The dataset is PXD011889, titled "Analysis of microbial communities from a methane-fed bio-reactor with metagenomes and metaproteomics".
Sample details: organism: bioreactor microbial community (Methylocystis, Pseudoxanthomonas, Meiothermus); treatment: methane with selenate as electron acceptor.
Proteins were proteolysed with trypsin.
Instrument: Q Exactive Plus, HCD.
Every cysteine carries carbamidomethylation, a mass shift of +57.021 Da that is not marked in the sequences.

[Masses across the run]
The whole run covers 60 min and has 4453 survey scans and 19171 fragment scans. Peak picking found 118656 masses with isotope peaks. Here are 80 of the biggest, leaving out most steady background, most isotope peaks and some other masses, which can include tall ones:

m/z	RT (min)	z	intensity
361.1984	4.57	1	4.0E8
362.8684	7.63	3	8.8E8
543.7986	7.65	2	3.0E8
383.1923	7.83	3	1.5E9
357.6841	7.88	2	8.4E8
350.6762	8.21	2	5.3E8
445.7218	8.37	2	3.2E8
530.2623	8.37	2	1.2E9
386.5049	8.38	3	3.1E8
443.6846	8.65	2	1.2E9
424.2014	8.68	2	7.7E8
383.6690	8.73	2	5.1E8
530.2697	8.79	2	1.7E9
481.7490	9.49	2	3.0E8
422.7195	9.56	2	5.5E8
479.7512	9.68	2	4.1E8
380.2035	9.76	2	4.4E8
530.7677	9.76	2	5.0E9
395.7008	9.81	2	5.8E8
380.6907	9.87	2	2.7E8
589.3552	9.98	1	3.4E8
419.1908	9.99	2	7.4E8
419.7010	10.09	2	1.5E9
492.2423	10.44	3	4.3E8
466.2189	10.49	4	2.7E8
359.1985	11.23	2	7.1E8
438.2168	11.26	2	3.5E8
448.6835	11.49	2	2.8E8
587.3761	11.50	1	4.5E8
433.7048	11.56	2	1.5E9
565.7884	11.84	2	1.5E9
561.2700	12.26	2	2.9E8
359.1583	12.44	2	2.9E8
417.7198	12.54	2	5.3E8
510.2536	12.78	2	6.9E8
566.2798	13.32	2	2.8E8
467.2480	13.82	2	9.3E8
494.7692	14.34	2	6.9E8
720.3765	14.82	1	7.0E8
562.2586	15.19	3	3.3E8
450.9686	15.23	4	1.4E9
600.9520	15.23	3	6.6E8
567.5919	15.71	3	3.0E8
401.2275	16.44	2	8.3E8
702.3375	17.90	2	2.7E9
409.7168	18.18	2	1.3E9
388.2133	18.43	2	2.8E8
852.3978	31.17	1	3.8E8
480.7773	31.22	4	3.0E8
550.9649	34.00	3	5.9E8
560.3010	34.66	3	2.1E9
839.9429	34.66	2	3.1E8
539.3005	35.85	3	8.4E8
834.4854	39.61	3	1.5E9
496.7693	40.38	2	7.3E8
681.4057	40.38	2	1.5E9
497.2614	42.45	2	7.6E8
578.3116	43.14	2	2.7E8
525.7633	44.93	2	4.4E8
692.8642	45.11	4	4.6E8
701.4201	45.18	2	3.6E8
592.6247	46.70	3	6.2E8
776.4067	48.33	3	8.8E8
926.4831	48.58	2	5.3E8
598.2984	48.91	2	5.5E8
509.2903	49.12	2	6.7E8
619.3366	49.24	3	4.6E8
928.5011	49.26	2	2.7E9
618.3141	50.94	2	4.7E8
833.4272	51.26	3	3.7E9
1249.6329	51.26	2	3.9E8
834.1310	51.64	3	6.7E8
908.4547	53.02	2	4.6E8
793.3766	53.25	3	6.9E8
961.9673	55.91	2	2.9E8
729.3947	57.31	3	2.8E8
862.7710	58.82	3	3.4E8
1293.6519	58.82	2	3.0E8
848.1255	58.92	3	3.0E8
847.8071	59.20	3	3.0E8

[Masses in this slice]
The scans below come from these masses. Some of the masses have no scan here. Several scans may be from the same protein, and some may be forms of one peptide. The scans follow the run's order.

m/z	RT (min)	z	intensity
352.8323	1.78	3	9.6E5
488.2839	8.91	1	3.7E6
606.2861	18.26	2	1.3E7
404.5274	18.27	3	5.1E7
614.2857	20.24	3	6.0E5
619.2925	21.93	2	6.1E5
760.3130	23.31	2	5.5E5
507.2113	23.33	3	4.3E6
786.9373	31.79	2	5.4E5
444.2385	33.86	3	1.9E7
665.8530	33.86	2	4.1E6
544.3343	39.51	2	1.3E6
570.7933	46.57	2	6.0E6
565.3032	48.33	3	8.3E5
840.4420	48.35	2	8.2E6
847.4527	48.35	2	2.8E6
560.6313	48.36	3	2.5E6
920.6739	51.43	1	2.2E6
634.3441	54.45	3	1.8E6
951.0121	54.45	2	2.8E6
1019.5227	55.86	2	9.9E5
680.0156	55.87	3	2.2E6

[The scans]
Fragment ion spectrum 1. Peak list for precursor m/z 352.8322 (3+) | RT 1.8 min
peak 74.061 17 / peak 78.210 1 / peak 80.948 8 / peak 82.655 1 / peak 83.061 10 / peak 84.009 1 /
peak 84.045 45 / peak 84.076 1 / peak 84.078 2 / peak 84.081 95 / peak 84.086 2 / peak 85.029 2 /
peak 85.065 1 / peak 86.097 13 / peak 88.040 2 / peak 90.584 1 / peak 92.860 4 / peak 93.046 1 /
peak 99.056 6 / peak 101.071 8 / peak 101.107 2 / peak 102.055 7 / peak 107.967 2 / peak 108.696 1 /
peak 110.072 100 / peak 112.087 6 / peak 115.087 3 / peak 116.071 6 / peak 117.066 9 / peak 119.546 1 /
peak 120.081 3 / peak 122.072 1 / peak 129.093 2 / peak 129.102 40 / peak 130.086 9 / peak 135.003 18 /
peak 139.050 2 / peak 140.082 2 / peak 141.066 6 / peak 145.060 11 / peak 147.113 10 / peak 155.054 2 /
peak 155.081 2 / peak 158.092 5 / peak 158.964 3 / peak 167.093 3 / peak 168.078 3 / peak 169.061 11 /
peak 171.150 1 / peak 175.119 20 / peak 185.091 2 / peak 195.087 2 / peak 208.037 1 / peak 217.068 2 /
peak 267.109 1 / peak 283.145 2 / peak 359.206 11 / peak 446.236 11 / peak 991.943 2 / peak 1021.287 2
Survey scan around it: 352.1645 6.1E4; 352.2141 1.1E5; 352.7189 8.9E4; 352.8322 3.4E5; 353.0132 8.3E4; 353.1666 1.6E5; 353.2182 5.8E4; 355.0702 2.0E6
Interpreted peaks: -
Proposed peptide: not identified

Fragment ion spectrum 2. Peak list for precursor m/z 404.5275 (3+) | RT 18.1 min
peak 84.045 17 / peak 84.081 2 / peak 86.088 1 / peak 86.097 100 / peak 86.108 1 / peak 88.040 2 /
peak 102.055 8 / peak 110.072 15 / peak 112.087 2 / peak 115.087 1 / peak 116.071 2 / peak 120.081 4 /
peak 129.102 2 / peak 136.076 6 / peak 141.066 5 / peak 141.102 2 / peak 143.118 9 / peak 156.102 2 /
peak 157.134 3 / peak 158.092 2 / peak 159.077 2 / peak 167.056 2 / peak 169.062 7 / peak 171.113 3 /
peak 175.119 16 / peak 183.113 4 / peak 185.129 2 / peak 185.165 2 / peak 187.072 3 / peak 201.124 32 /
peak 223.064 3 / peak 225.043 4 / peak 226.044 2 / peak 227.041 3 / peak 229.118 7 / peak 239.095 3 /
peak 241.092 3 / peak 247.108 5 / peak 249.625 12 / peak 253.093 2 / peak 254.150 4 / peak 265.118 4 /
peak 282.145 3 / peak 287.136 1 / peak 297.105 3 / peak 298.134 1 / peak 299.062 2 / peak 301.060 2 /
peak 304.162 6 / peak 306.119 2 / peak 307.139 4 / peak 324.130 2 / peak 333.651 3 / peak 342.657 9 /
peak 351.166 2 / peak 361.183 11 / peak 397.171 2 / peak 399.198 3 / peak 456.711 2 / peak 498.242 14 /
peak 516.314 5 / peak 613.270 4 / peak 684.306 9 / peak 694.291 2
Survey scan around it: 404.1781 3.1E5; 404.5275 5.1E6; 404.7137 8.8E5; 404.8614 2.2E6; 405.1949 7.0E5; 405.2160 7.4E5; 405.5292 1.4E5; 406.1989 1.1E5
Interpreted peaks:
- y1 +R, 175.12
- y2 +E, 304.16
- y3 +G, 361.18
- y4 +H, 498.24
- y4++, 249.63
- y5 +D, 613.27
- y5++, 307.14
- y6 +A, 684.31
- y6++, 342.66
- y7++ +I, 399.20
- y8++ +D, 456.71
- b2 +EG, 187.07
- y1-NH3, 158.09
- y2-NH3, 287.14
- y5-H2O++, 298.13
- y6-H2O++, 333.65
- b2-H2O, 169.06
- b3-H2O, 282.15
- b4-H2O, 397.17
- a1, 102.06
- a2, 159.08
- GL-CO internal, 143.12
- IA-CO internal, 157.13
- GL internal, 171.11
- IA internal, 185.13
- LD-CO internal, 201.12
- LD internal, 229.12
- DH internal, 253.09
- ADH internal, 324.13
- imm E-H2O, 84.05
- imm L/I, 86.10
- imm D, 88.04
- imm H, 110.07
- imm R-NH3, 112.09
Proposed peptide: EGLDIADHGER, probability 99%
From: Ammonium transporter (amtB, A0A9W6LRR1, Methylocystis echinoides)

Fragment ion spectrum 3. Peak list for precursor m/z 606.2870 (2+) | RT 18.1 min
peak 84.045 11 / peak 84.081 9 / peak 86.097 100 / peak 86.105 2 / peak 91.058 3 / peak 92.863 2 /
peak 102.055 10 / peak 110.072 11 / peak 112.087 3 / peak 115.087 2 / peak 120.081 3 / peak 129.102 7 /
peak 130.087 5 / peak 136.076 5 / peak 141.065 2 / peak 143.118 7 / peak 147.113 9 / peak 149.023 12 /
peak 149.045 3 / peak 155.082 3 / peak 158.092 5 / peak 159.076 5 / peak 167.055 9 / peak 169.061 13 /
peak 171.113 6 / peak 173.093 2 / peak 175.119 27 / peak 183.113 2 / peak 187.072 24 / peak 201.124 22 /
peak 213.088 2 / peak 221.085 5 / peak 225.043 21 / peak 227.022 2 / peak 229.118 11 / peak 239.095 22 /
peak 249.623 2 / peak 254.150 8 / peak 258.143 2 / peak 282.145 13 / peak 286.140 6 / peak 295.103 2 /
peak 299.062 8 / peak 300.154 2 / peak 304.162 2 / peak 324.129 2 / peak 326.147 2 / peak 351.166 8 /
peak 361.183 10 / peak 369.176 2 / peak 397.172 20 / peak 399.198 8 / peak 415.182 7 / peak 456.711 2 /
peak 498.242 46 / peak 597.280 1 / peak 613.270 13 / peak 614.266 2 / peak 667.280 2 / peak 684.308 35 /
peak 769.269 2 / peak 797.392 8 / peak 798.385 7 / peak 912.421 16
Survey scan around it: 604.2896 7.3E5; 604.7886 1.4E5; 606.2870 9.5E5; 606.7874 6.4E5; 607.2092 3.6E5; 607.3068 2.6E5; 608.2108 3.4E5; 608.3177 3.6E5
The same neutral mass as scan 2, at another charge and at about the same time. Recurring here: that scan's y1, y2, y3, y4, y5, y6, y7++ and y8++.
Interpreted peaks:
- y1 +R, 175.12
- y2 +E, 304.16
- y3 +G, 361.18
- y4 +H, 498.24
- y5 +D, 613.27
- y6 +A, 684.31
- y7 +I, 797.39
- y7++, 399.20
- y8 +D, 912.42
- y8++, 456.71
- b2 +EG, 187.07
- b3 +L, 300.15
- b4 +D, 415.18
- y1-NH3, 158.09
- y6-NH3, 667.28
- b2-H2O, 169.06
- b3-H2O, 282.15
- b4-H2O, 397.17
- a1, 102.06
- a2, 159.08
- precursor-H2O++, 597.28
- GL-CO internal, 143.12
- GL internal, 171.11
- LD-CO internal, 201.12
- LD internal, 229.12
- GLD internal, 286.14
- ADH internal, 324.13
- imm E-H2O, 84.05
- imm L/I, 86.10
- imm H, 110.07
- imm R-NH3, 112.09
Proposed peptide: EGLDIADHGER, probability 99%
From: Ammonium transporter (amtB, A0A9W6LRR1, Methylocystis echinoides)

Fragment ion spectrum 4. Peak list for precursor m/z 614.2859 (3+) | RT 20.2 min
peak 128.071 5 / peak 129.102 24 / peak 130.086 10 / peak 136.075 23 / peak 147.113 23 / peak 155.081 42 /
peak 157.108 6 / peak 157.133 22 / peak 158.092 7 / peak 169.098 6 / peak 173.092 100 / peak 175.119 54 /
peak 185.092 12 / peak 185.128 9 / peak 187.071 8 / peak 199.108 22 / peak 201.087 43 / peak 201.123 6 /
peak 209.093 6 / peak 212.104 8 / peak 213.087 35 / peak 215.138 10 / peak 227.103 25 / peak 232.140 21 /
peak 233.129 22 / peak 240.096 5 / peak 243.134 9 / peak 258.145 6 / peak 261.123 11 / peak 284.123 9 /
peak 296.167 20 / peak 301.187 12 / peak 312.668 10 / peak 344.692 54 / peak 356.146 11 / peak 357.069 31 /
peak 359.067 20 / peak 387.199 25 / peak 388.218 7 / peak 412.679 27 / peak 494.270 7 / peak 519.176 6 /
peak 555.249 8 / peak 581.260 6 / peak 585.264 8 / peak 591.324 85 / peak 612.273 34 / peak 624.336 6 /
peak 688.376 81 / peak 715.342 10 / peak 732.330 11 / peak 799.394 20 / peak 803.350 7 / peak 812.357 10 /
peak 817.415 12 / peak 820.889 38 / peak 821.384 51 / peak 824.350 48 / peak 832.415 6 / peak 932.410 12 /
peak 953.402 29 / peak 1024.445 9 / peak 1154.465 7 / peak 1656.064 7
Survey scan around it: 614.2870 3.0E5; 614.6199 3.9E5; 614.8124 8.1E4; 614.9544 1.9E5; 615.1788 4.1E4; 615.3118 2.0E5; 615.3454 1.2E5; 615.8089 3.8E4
Interpreted peaks:
- y1 +R, 175.12
- y2 +G, 232.14
- y4 +YV, 494.27
- y5 +P, 591.32
- y5++, 296.17
- y6 +P, 688.38
- y6++, 344.69
- y7 +E, 817.42
- y15++, 820.89
- b2 +AE, 201.09
- b8, 812.36
- y1-H2O, 157.11
- y1-NH3, 158.09
- a2, 173.09
- GP internal, 155.08
- PD-CO internal, 185.09
- DA internal, 187.07
- EP-CO internal, 199.11
- EP-H2O internal, 209.09
- PD internal, 213.09
- EP internal, 227.10
- PY-CO internal, 233.13
- PY internal, 261.12
- PDRDA internal, 555.25
- PDRDAG internal, 612.27
- imm Y, 136.08
- y15++ 13C, 821.38
Proposed peptide: AEPDRDAGPDEPPYVGR, probability 99%
From: Ribonuclease R (rnr, A0ABX6EEC0, Methylocystis rosea)

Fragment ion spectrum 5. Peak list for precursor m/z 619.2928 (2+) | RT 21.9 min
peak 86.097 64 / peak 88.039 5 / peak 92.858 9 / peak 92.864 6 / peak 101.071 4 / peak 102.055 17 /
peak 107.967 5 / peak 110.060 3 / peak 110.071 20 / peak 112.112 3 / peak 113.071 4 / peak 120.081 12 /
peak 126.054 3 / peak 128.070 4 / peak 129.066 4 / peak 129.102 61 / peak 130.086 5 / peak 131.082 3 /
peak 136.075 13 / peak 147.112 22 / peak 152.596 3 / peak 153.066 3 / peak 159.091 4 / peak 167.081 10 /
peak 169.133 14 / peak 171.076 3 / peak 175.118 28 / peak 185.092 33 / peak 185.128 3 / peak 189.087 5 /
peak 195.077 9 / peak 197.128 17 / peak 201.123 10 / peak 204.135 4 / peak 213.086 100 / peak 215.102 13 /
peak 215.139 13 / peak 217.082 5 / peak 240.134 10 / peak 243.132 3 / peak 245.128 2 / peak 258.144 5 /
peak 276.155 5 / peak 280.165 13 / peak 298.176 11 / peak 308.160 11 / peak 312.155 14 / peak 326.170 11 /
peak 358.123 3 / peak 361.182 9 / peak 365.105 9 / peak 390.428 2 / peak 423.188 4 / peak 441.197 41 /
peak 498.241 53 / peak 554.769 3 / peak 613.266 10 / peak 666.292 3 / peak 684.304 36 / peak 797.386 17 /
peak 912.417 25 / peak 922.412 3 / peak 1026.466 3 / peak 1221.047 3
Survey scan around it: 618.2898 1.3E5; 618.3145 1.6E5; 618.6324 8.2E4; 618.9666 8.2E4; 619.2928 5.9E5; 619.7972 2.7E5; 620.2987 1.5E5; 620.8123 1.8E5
Interpreted peaks:
- y1 +R, 175.12
- y3 +GE, 361.18
- y4 +H, 498.24
- y5 +D, 613.27
- y6 +A, 684.30
- y7 +I, 797.39
- y8 +D, 912.42
- b2 +(+26.02)-EG, 213.09
- b3 +L, 326.17
- b4 +D, 441.20
- y6-H2O, 666.29
- b2-H2O, 195.08
- b3-H2O, 308.16
- b4-H2O, 423.19
- a1, 128.07
- a2, 185.09
- a3, 298.18
- IA internal, 185.13
- imm L/I, 86.10
- imm D, 88.04
- imm E, 102.06
- imm H, 110.07
Proposed peptide: (+26.02)-EGLDIADHGER, probability 45%
From: Ammonium transporter (amtB, A0A9W6LRR1, Methylocystis echinoides), if the peptide is right

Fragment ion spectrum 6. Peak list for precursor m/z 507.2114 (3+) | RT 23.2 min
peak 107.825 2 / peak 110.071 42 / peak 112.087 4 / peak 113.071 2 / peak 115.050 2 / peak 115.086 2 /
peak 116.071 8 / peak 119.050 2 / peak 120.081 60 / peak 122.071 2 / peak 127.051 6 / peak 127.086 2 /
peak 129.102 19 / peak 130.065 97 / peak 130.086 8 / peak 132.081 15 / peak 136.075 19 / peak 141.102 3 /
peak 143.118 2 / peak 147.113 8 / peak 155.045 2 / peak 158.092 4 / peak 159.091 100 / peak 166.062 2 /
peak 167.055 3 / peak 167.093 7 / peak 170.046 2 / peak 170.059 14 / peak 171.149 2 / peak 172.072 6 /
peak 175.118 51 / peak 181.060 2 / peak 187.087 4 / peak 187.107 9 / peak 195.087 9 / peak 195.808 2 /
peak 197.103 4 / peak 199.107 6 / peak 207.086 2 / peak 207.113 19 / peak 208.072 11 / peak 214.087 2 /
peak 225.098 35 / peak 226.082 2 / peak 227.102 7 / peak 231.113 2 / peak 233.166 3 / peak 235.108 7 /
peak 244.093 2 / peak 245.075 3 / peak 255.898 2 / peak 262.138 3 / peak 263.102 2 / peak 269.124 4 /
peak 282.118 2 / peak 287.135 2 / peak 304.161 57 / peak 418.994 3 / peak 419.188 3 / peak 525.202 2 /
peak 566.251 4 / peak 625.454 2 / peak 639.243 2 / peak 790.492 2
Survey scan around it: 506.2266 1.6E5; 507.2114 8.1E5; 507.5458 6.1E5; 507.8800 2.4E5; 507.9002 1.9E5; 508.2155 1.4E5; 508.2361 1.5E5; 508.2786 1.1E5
Interpreted peaks:
- y1 +R, 175.12
- y2 +E, 304.16
- y3 +D, 419.19
- y4 +F, 566.25
- b2 +SH, 225.10
- b3 +G, 282.12
- b5 +NE, 525.20
- b5++, 263.10
- b6 +N, 639.24
- y1-NH3, 158.09
- y2-NH3, 287.14
- b2-H2O, 207.09
- a2, 197.10
- HG-CO internal, 167.09
- GN internal, 172.07
- HG internal, 195.09
- NE-H2O internal, 226.08
- NE internal, 244.09
- DE internal, 245.08
- imm H, 110.07
- imm R-NH3, 112.09
- imm F, 120.08
- imm W, 159.09
Proposed peptide: SHGNENWEFDER, probability 99%
From: Nuclear transport factor 2 family protein (LMG27198_43090, A0A9W6LU92, Methylocystis echinoides)

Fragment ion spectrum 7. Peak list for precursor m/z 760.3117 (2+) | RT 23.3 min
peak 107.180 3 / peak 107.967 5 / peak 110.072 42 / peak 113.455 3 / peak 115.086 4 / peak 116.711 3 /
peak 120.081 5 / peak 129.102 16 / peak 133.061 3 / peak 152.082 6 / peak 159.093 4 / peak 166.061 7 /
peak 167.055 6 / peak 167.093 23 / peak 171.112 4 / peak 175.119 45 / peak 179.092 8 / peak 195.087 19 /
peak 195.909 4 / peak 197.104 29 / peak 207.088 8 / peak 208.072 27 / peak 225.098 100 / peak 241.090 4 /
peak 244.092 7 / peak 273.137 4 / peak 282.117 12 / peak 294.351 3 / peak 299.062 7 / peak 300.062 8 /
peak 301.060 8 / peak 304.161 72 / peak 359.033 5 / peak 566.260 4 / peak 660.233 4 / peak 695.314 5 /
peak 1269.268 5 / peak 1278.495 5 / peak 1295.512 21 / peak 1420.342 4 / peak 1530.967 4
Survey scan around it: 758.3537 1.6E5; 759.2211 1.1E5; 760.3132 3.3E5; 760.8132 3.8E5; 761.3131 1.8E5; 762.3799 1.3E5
Same neutral mass as scan 6, at another charge and at about the same time. Recurring here: scan 6's b2, b3, y1, y2 and y4.
Interpreted peaks:
- y1 +R, 175.12
- y2 +E, 304.16
- y4 +FD, 566.26
- y10, 1295.51
- b2 +SH, 225.10
- b3 +G, 282.12
- y10-NH3, 1278.50
- b2-H2O, 207.09
- a2, 197.10
- HG-CO internal, 167.09
- HG internal, 195.09
- NE internal, 244.09
- imm H, 110.07
- imm F, 120.08
- imm W, 159.09
Proposed peptide: SHGNENWEFDER, probability 90%
From: Nuclear transport factor 2 family protein (LMG27198_43090, A0A9W6LU92, Methylocystis echinoides)

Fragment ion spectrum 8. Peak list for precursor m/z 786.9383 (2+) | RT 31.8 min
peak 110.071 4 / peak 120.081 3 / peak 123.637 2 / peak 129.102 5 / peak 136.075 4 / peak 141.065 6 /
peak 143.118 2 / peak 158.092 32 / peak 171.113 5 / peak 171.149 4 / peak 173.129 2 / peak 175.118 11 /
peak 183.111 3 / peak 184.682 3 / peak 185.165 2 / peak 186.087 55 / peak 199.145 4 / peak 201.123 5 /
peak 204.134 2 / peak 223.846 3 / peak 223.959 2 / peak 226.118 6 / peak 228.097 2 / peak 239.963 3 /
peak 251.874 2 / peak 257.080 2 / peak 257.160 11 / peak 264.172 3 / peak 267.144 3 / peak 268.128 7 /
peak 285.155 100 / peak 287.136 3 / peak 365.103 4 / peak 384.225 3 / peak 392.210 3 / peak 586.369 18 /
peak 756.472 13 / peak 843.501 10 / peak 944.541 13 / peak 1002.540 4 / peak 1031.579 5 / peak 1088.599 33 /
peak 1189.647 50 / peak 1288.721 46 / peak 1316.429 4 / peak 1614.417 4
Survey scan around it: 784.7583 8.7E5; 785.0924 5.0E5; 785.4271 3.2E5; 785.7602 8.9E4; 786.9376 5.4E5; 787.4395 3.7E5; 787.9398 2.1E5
Interpreted peaks: -
Proposed peptide: no reliable match

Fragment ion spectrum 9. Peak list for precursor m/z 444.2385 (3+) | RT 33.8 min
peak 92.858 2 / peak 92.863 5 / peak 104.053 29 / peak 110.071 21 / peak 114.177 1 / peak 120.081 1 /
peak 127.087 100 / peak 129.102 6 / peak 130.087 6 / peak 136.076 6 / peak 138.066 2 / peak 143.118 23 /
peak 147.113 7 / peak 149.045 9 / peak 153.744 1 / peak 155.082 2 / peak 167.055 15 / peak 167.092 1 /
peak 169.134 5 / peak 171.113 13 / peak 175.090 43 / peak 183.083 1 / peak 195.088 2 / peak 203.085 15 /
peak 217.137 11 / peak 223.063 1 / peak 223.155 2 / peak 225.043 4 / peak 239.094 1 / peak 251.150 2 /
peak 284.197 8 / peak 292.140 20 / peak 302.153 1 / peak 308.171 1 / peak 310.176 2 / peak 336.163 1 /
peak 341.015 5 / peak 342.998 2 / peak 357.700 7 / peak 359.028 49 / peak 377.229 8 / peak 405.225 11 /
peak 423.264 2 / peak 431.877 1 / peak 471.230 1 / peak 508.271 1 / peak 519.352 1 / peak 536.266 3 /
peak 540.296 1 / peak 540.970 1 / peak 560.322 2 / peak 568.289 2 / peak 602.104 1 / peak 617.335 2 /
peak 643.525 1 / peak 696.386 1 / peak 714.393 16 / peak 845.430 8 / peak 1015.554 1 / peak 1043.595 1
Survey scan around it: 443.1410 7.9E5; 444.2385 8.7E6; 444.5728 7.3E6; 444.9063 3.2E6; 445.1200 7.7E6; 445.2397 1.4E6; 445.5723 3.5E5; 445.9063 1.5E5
Interpreted peaks:
- y1 +K, 147.11
- y2 +Y, 310.18
- y3 +I, 423.26
- y4 +H, 560.32
- y5 +G, 617.34
- y6 +P, 714.39
- y6++, 357.70
- y7 +M, 845.43
- y9 +GI, 1015.55
- y9++, 508.27
- b2 +AM, 203.09
- y1-H2O, 129.10
- y1-NH3, 130.09
- a2, 175.09
- LGI internal, 284.20
- PGH internal, 292.14
- MLG internal, 302.15
- GHI internal, 308.17
- PGHI internal, 405.23
- PGHIY internal, 568.29
- imm M, 104.05
- imm H, 110.07
- imm Y, 136.08
Proposed peptide: AMLGIMPGHIYK, probability 99%
From: Succinate--CoA ligase [ADP-forming] subunit alpha (sucD, A0ABX6EIT5, Methylocystis rosea)

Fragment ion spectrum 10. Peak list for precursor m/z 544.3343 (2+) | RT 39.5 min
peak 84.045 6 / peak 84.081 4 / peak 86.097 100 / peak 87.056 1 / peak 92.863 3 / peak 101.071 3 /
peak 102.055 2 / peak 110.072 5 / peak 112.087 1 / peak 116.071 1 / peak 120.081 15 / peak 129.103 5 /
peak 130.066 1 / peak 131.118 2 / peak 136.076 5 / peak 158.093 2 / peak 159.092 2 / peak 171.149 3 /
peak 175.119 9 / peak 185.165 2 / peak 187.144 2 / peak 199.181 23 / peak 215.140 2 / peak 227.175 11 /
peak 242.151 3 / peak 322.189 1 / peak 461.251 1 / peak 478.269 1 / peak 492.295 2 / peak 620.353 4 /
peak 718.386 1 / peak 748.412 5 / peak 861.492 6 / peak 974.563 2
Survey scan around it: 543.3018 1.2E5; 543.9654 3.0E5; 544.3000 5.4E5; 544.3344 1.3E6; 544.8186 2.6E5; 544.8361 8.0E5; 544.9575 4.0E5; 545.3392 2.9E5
Interpreted peaks:
- y1 +R, 175.12
- y2 +F, 322.19
- y4 +GL, 492.30
- y5 +Q, 620.35
- y6 +Q, 748.41
- y7 +I, 861.49
- y8 +L, 974.56
- b2 +IL, 227.18
- y1-NH3, 158.09
- a2, 199.18
- IQ internal, 242.15
- imm Q-NH3, 84.05
- imm L/I, 86.10
- imm Q, 101.07
- imm R-NH3, 112.09
- imm F, 120.08
Proposed peptide: ILIQQGLFR, probability 99%
From: DNA-binding transcriptional regulator NtrC (ntrC, A0A9W6GUW6, Methylocystis echinoides)

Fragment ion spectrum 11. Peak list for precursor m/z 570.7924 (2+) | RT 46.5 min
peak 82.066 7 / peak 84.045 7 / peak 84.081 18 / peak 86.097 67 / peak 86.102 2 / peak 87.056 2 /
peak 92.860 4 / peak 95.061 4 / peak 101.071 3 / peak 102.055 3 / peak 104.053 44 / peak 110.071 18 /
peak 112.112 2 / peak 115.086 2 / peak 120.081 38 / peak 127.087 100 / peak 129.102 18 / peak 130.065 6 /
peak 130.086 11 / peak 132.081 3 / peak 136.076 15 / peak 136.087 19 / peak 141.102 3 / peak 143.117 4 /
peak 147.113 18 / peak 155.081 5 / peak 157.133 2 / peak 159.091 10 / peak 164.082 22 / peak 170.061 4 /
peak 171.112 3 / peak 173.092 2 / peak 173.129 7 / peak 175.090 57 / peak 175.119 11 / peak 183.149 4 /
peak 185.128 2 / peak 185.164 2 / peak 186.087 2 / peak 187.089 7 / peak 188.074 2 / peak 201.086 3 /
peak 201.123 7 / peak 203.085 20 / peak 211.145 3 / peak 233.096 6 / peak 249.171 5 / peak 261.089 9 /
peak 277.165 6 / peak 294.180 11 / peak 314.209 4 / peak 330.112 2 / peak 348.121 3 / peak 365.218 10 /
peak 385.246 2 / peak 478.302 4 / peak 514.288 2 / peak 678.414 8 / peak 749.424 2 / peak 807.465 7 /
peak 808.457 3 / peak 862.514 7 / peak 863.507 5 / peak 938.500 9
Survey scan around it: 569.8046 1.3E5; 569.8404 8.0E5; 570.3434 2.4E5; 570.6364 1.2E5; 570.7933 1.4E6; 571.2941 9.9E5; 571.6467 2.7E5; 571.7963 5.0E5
Interpreted peaks:
- y1 +K, 147.11
- y2 +F, 294.18
- y3 +A, 365.22
- y4 +L, 478.30
- y6 +SL, 678.41
- y7 +E, 807.47
- y8 +M, 938.50
- b2 +AM, 203.09
- y1-H2O, 129.10
- y1-NH3, 130.09
- a2, 175.09
- LA-CO internal, 157.13
- SL-CO internal, 173.13
- LA internal, 185.13
- SL internal, 201.12
- ME-CO internal, 233.10
- ME internal, 261.09
- SLL internal, 314.21
- MES-H2O internal, 330.11
- MES internal, 348.12
- SLLA internal, 385.25
- imm E-H2O, 84.05
- imm K-NH3, 84.08
- imm L/I, 86.10
- imm E, 102.06
- imm M, 104.05
- imm F, 120.08
Proposed peptide: AMMESLLAFK, probability 99%
From: Delta-aminolevulinic acid dehydratase (hemB, A0A9W6GUY2, Methylocystis echinoides)

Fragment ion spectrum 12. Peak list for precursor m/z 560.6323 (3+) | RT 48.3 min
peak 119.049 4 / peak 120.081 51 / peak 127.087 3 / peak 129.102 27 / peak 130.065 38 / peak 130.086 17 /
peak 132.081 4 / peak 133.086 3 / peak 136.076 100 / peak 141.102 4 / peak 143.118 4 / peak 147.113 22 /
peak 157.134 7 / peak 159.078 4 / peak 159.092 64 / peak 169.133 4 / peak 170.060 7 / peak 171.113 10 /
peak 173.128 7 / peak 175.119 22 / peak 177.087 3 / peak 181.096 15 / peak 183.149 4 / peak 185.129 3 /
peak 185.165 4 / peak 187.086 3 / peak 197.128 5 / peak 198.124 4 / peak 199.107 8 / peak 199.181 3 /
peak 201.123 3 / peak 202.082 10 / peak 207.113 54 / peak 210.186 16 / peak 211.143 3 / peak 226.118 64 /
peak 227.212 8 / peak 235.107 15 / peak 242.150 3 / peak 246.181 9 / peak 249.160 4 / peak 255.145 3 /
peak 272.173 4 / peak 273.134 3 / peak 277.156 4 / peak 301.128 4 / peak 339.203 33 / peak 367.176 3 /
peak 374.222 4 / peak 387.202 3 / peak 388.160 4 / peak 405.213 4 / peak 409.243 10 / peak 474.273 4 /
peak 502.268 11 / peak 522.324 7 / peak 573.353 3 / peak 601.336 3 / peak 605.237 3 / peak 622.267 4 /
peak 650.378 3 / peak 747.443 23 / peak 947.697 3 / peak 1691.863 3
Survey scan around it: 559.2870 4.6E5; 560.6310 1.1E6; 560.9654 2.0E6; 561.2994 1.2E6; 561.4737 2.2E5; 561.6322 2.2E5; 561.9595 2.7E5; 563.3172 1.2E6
Interpreted peaks:
- y1 +K, 147.11
- y2 +V, 246.18
- y3 +Y, 409.24
- y4 +L, 522.32
- y5 +Q, 650.38
- y6 +P, 747.44
- y6++, 374.22
- b2 +AY, 235.11
- b5 +SNW, 622.27
- y1-H2O, 129.10
- y1-NH3, 130.09
- b5-NH3, 605.24
- a2, 207.11
- PT-CO internal, 171.11
- PT-H2O internal, 181.10
- IP-CO internal, 183.15
- PQ-CO internal, 198.12
- PT internal, 199.11
- SN internal, 202.08
- IP internal, 211.14
- PQ internal, 226.12
- QL internal, 242.15
- LY-CO internal, 249.16
- NW-CO internal, 273.13
- LY internal, 277.16
- NW internal, 301.13
- IPQ internal, 339.20
- SNW internal, 388.16
- QLY internal, 405.21
- PQLY internal, 502.27
- PQLYV internal, 601.34
- imm Y, 136.08
- imm W, 159.09
Proposed peptide: AYSNWPTIPQLYVK, probability 99%
From: a variant or close relative of Glutaredoxin (grlA, A0A9W6GQR8, Methylocystis echinoides)

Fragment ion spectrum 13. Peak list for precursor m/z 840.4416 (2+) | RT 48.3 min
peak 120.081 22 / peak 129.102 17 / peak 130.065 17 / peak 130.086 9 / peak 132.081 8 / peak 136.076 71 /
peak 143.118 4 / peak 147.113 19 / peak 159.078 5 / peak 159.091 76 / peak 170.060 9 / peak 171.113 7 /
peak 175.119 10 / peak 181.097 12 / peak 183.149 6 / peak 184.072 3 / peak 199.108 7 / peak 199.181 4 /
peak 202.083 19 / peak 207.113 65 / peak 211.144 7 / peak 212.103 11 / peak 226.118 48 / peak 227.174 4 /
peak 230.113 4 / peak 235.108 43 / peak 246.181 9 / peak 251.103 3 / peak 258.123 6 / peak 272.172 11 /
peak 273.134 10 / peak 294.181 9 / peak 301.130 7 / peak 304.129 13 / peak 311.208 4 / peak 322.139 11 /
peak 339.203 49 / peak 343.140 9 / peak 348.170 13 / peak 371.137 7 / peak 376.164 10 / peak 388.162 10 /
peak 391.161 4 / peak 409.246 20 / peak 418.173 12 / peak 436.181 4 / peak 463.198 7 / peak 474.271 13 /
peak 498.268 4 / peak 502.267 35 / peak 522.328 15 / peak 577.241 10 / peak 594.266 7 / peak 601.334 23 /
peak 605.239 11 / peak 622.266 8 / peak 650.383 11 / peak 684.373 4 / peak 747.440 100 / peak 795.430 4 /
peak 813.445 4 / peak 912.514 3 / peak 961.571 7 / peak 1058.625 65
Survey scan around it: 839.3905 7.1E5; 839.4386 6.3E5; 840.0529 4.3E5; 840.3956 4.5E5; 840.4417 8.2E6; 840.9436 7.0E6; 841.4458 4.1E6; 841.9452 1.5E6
The same neutral mass as scan 12, in a different charge state and at about the same time. Recurring here: that scan's b2, b5, y1, y2, y3, y4, y5 and y6.
Interpreted peaks:
- y1 +K, 147.11
- y2 +V, 246.18
- y3 +Y, 409.25
- y4 +L, 522.33
- y5 +Q, 650.38
- y6 +P, 747.44
- y8 +TI, 961.57
- y9 +P, 1058.63
- b2 +AY, 235.11
- b3 +S, 322.14
- b4 +N, 436.18
- b5 +W, 622.27
- y1-H2O, 129.10
- y1-NH3, 130.09
- b3-H2O, 304.13
- b4-H2O, 418.17
- b5-NH3, 605.24
- a2, 207.11
- a5, 594.27
- PT-CO internal, 171.11
- PT-H2O internal, 181.10
- IP-CO internal, 183.15
- SN-H2O internal, 184.07
- PT internal, 199.11
- SN internal, 202.08
- IP internal, 211.14
- PQ internal, 226.12
- YS internal, 251.10
- NW-CO internal, 273.13
- NW internal, 301.13
- IPQ internal, 339.20
- SNW internal, 388.16
- WPTI internal, 498.27
- PQLY internal, 502.27
- PQLYV internal, 601.33
- imm Y, 136.08
- imm W, 159.09
Proposed peptide: AYSNWPTIPQLYVK, probability 99%
From: a variant or close relative of Glutaredoxin (grlA, A0A9W6GQR8, Methylocystis echinoides)

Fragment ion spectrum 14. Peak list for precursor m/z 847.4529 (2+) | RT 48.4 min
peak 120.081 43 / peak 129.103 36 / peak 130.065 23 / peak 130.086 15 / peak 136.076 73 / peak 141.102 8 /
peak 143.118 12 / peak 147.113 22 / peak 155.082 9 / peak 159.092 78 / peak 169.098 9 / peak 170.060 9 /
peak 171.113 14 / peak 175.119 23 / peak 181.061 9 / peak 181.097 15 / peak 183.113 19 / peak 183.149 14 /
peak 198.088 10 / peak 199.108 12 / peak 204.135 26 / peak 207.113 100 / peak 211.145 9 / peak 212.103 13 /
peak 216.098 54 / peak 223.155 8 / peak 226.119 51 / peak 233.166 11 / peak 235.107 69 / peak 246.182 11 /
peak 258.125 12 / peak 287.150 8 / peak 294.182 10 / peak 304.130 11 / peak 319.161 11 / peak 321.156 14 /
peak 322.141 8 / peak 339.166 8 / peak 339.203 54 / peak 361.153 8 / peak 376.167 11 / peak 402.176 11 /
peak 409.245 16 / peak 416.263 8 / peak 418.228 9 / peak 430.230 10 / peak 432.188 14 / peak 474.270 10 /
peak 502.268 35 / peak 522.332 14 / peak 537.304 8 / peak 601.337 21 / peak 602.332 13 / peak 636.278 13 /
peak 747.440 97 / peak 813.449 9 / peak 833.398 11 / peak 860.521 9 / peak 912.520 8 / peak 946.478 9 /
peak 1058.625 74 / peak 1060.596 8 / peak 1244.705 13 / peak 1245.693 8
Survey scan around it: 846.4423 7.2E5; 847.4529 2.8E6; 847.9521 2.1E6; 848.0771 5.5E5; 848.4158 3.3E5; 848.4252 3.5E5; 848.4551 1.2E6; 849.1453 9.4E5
Interpreted peaks:
- y1 +K, 147.11
- y2 +V, 246.18
- y3 +Y, 409.25
- y4 +L, 522.33
- y6 +PQ, 747.44
- y7 +I, 860.52
- y9 +PT, 1058.63
- y10 +W, 1244.71
- b5, 636.28
- y1-H2O, 129.10
- y1-NH3, 130.09
- b4-H2O, 432.19
- IPQ internal, 339.20
- PQLY internal, 502.27
- PTIPQ internal, 537.30
- PQLYV internal, 601.34
- imm F, 120.08
- imm Y, 136.08
- imm W, 159.09
Proposed peptide: TFSNWPTIPQLYVK, probability 99%
From: Glutaredoxin (grlA, A0A9W6GQR8, Methylocystis echinoides)

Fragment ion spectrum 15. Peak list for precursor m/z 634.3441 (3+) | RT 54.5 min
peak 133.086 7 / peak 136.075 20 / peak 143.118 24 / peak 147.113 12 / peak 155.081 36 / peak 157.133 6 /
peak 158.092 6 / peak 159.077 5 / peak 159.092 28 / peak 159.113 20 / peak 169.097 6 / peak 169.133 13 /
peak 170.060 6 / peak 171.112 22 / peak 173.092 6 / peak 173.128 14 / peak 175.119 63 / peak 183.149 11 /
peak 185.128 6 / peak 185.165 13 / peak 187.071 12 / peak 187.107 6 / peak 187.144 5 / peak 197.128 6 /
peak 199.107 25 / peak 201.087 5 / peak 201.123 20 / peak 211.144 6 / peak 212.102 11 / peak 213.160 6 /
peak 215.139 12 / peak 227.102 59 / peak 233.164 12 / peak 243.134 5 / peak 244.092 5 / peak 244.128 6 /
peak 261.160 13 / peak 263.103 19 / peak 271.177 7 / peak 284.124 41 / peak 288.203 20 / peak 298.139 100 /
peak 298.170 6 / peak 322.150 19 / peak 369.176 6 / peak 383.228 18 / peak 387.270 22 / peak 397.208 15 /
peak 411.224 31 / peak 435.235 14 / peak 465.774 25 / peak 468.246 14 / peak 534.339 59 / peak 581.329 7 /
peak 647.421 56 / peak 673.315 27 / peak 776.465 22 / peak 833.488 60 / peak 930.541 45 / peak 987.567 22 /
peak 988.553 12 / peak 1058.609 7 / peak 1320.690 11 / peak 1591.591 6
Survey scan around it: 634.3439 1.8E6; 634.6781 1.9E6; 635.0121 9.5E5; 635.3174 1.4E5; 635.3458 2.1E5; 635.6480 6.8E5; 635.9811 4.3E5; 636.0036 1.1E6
Interpreted peaks:
- y1 +R, 175.12
- y2 +L, 288.20
- y3 +V, 387.27
- y4 +F, 534.34
- y5 +L, 647.42
- y6 +E, 776.47
- y7 +G, 833.49
- y8 +P, 930.54
- y8++, 465.77
- y9 +G, 987.57
- y12 +FDA, 1320.69
- b2 +VA, 171.11
- b4 +PE, 397.21
- b5 +A, 468.25
- b6 +I, 581.33
- y1-NH3, 158.09
- y2-NH3, 271.18
- a2, 143.12
- GP internal, 155.08
- AI-CO internal, 157.13
- DA-CO internal, 159.08
- AP internal, 169.10
- EA-CO internal, 173.09
- AI internal, 185.13
- VL-CO internal, 185.17
- DA internal, 187.07
- PE-CO internal, 199.11
- EA internal, 201.09
- GPG internal, 212.10
- VL internal, 213.16
- EL-CO internal, 215.14
- PE internal, 227.10
- IF-CO internal, 233.16
- EL internal, 243.13
- DAG internal, 244.09
- IF internal, 261.16
- FD internal, 263.10
- PGE internal, 284.12
- APE internal, 298.14
- APEA internal, 369.18
- PEAI internal, 411.22
- PEAIFD internal, 673.32
Proposed peptide: VAPEAIFDAGPGELFVLR, probability 99%
From: Carbonic anhydrase (cynT, A0A9W6GQX0, Methylocystis echinoides)

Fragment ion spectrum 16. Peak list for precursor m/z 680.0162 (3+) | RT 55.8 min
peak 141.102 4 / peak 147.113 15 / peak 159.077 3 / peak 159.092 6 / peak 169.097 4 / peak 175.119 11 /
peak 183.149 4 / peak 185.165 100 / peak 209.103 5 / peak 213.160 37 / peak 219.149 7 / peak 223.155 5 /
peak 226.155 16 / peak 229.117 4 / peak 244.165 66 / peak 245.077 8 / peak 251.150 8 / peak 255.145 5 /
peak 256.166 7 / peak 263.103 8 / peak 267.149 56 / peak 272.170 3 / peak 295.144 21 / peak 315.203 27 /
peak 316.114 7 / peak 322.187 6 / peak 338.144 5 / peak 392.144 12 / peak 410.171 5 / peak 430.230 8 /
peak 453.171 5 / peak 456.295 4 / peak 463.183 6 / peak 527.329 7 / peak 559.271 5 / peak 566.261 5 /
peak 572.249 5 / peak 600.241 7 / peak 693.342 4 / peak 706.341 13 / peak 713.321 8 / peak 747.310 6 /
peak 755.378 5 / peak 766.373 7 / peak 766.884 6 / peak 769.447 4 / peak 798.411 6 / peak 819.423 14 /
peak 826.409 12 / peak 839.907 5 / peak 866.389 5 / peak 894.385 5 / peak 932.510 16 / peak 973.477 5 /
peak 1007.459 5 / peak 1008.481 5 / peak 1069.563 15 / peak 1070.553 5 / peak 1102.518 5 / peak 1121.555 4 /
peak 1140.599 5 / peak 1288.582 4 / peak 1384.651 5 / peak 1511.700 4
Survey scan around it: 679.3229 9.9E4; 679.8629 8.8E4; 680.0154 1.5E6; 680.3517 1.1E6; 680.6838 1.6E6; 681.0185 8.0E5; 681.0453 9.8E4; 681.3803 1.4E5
Interpreted peaks:
- y1 +K, 147.11
- y2 +P, 244.17
- y3 +A, 315.20
- y5 +DE, 559.27
- y6 +F, 706.34
- y7 +L, 819.42
- y8 +L, 932.51
- y9 +H, 1069.56
- y10 +A, 1140.60
- y13++ +FDE, 766.37
- y14++ +F, 839.91
- b2 +LV, 213.16
- y2-H2O, 226.16
- a2, 185.17
- AP-CO internal, 141.10
- AP internal, 169.10
- AH internal, 209.10
- HL-CO internal, 223.16
- DE internal, 245.08
- HL internal, 251.15
- FD internal, 263.10
- FF-CO internal, 267.15
- FF internal, 295.14
- DEA internal, 316.11
- AHL internal, 322.19
- EAH internal, 338.14
- FDE internal, 392.14
- FFD internal, 410.17
- DEAH internal, 453.17
- FDEA internal, 463.18
Proposed peptide: LVFFFDEAHLLFDEAPK, probability 99%
From: ATP-binding protein (MHY01S_05170, A0A511QY75, Meiothermus hypogaeus)

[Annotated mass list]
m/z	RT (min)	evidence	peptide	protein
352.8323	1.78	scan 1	unknown	-
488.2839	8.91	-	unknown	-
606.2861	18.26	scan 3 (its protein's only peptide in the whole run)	EGLDIADHGER	amtB (rests on one peptide)
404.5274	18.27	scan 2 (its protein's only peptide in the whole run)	EGLDIADHGER	amtB (rests on one peptide)
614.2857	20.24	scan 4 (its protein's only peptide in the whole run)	AEPDRDAGPDEPPYVGR	rnr (rests on one peptide)
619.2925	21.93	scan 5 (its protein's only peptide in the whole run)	(+26.02)-EGLDIADHGER (only a guess)	amtB, if the peptide is right (rests on one peptide)
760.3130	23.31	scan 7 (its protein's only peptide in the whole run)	SHGNENWEFDER	Nuclear transport factor 2 family protein (A0A9W6LU92) (rests on one peptide)
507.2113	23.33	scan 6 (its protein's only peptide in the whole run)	SHGNENWEFDER	Nuclear transport factor 2 family protein (A0A9W6LU92) (rests on one peptide)
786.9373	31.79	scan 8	unknown	-
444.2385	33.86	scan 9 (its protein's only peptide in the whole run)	AMLGIMPGHIYK	sucD (rests on one peptide)
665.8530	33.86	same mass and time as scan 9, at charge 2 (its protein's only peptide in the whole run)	AMLGIMPGHIYK	sucD (rests on one peptide)
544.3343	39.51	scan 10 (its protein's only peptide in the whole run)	ILIQQGLFR	ntrC (rests on one peptide)
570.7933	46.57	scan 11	AMMESLLAFK	hemB
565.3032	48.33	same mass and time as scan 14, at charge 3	TFSNWPTIPQLYVK	grlA
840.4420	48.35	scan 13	AYSNWPTIPQLYVK	a variant or close relative of grlA
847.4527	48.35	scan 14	TFSNWPTIPQLYVK	grlA
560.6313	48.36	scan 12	AYSNWPTIPQLYVK	a variant or close relative of grlA
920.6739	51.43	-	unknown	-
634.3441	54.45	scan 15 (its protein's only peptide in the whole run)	VAPEAIFDAGPGELFVLR	cynT (rests on one peptide)
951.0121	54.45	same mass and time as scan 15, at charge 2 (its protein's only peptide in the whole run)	VAPEAIFDAGPGELFVLR	cynT (rests on one peptide)
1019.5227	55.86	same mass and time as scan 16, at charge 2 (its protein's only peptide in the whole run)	LVFFFDEAHLLFDEAPK	ATP-binding protein (A0A511QY75) (rests on one peptide)
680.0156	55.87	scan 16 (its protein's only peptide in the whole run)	LVFFFDEAHLLFDEAPK	ATP-binding protein (A0A511QY75) (rests on one peptide)

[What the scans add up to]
- Scans 12, 13 and 14: 2 peptides of Glutaredoxin (grlA, A0A9W6GQR8, Methylocystis echinoides) or of its close relatives.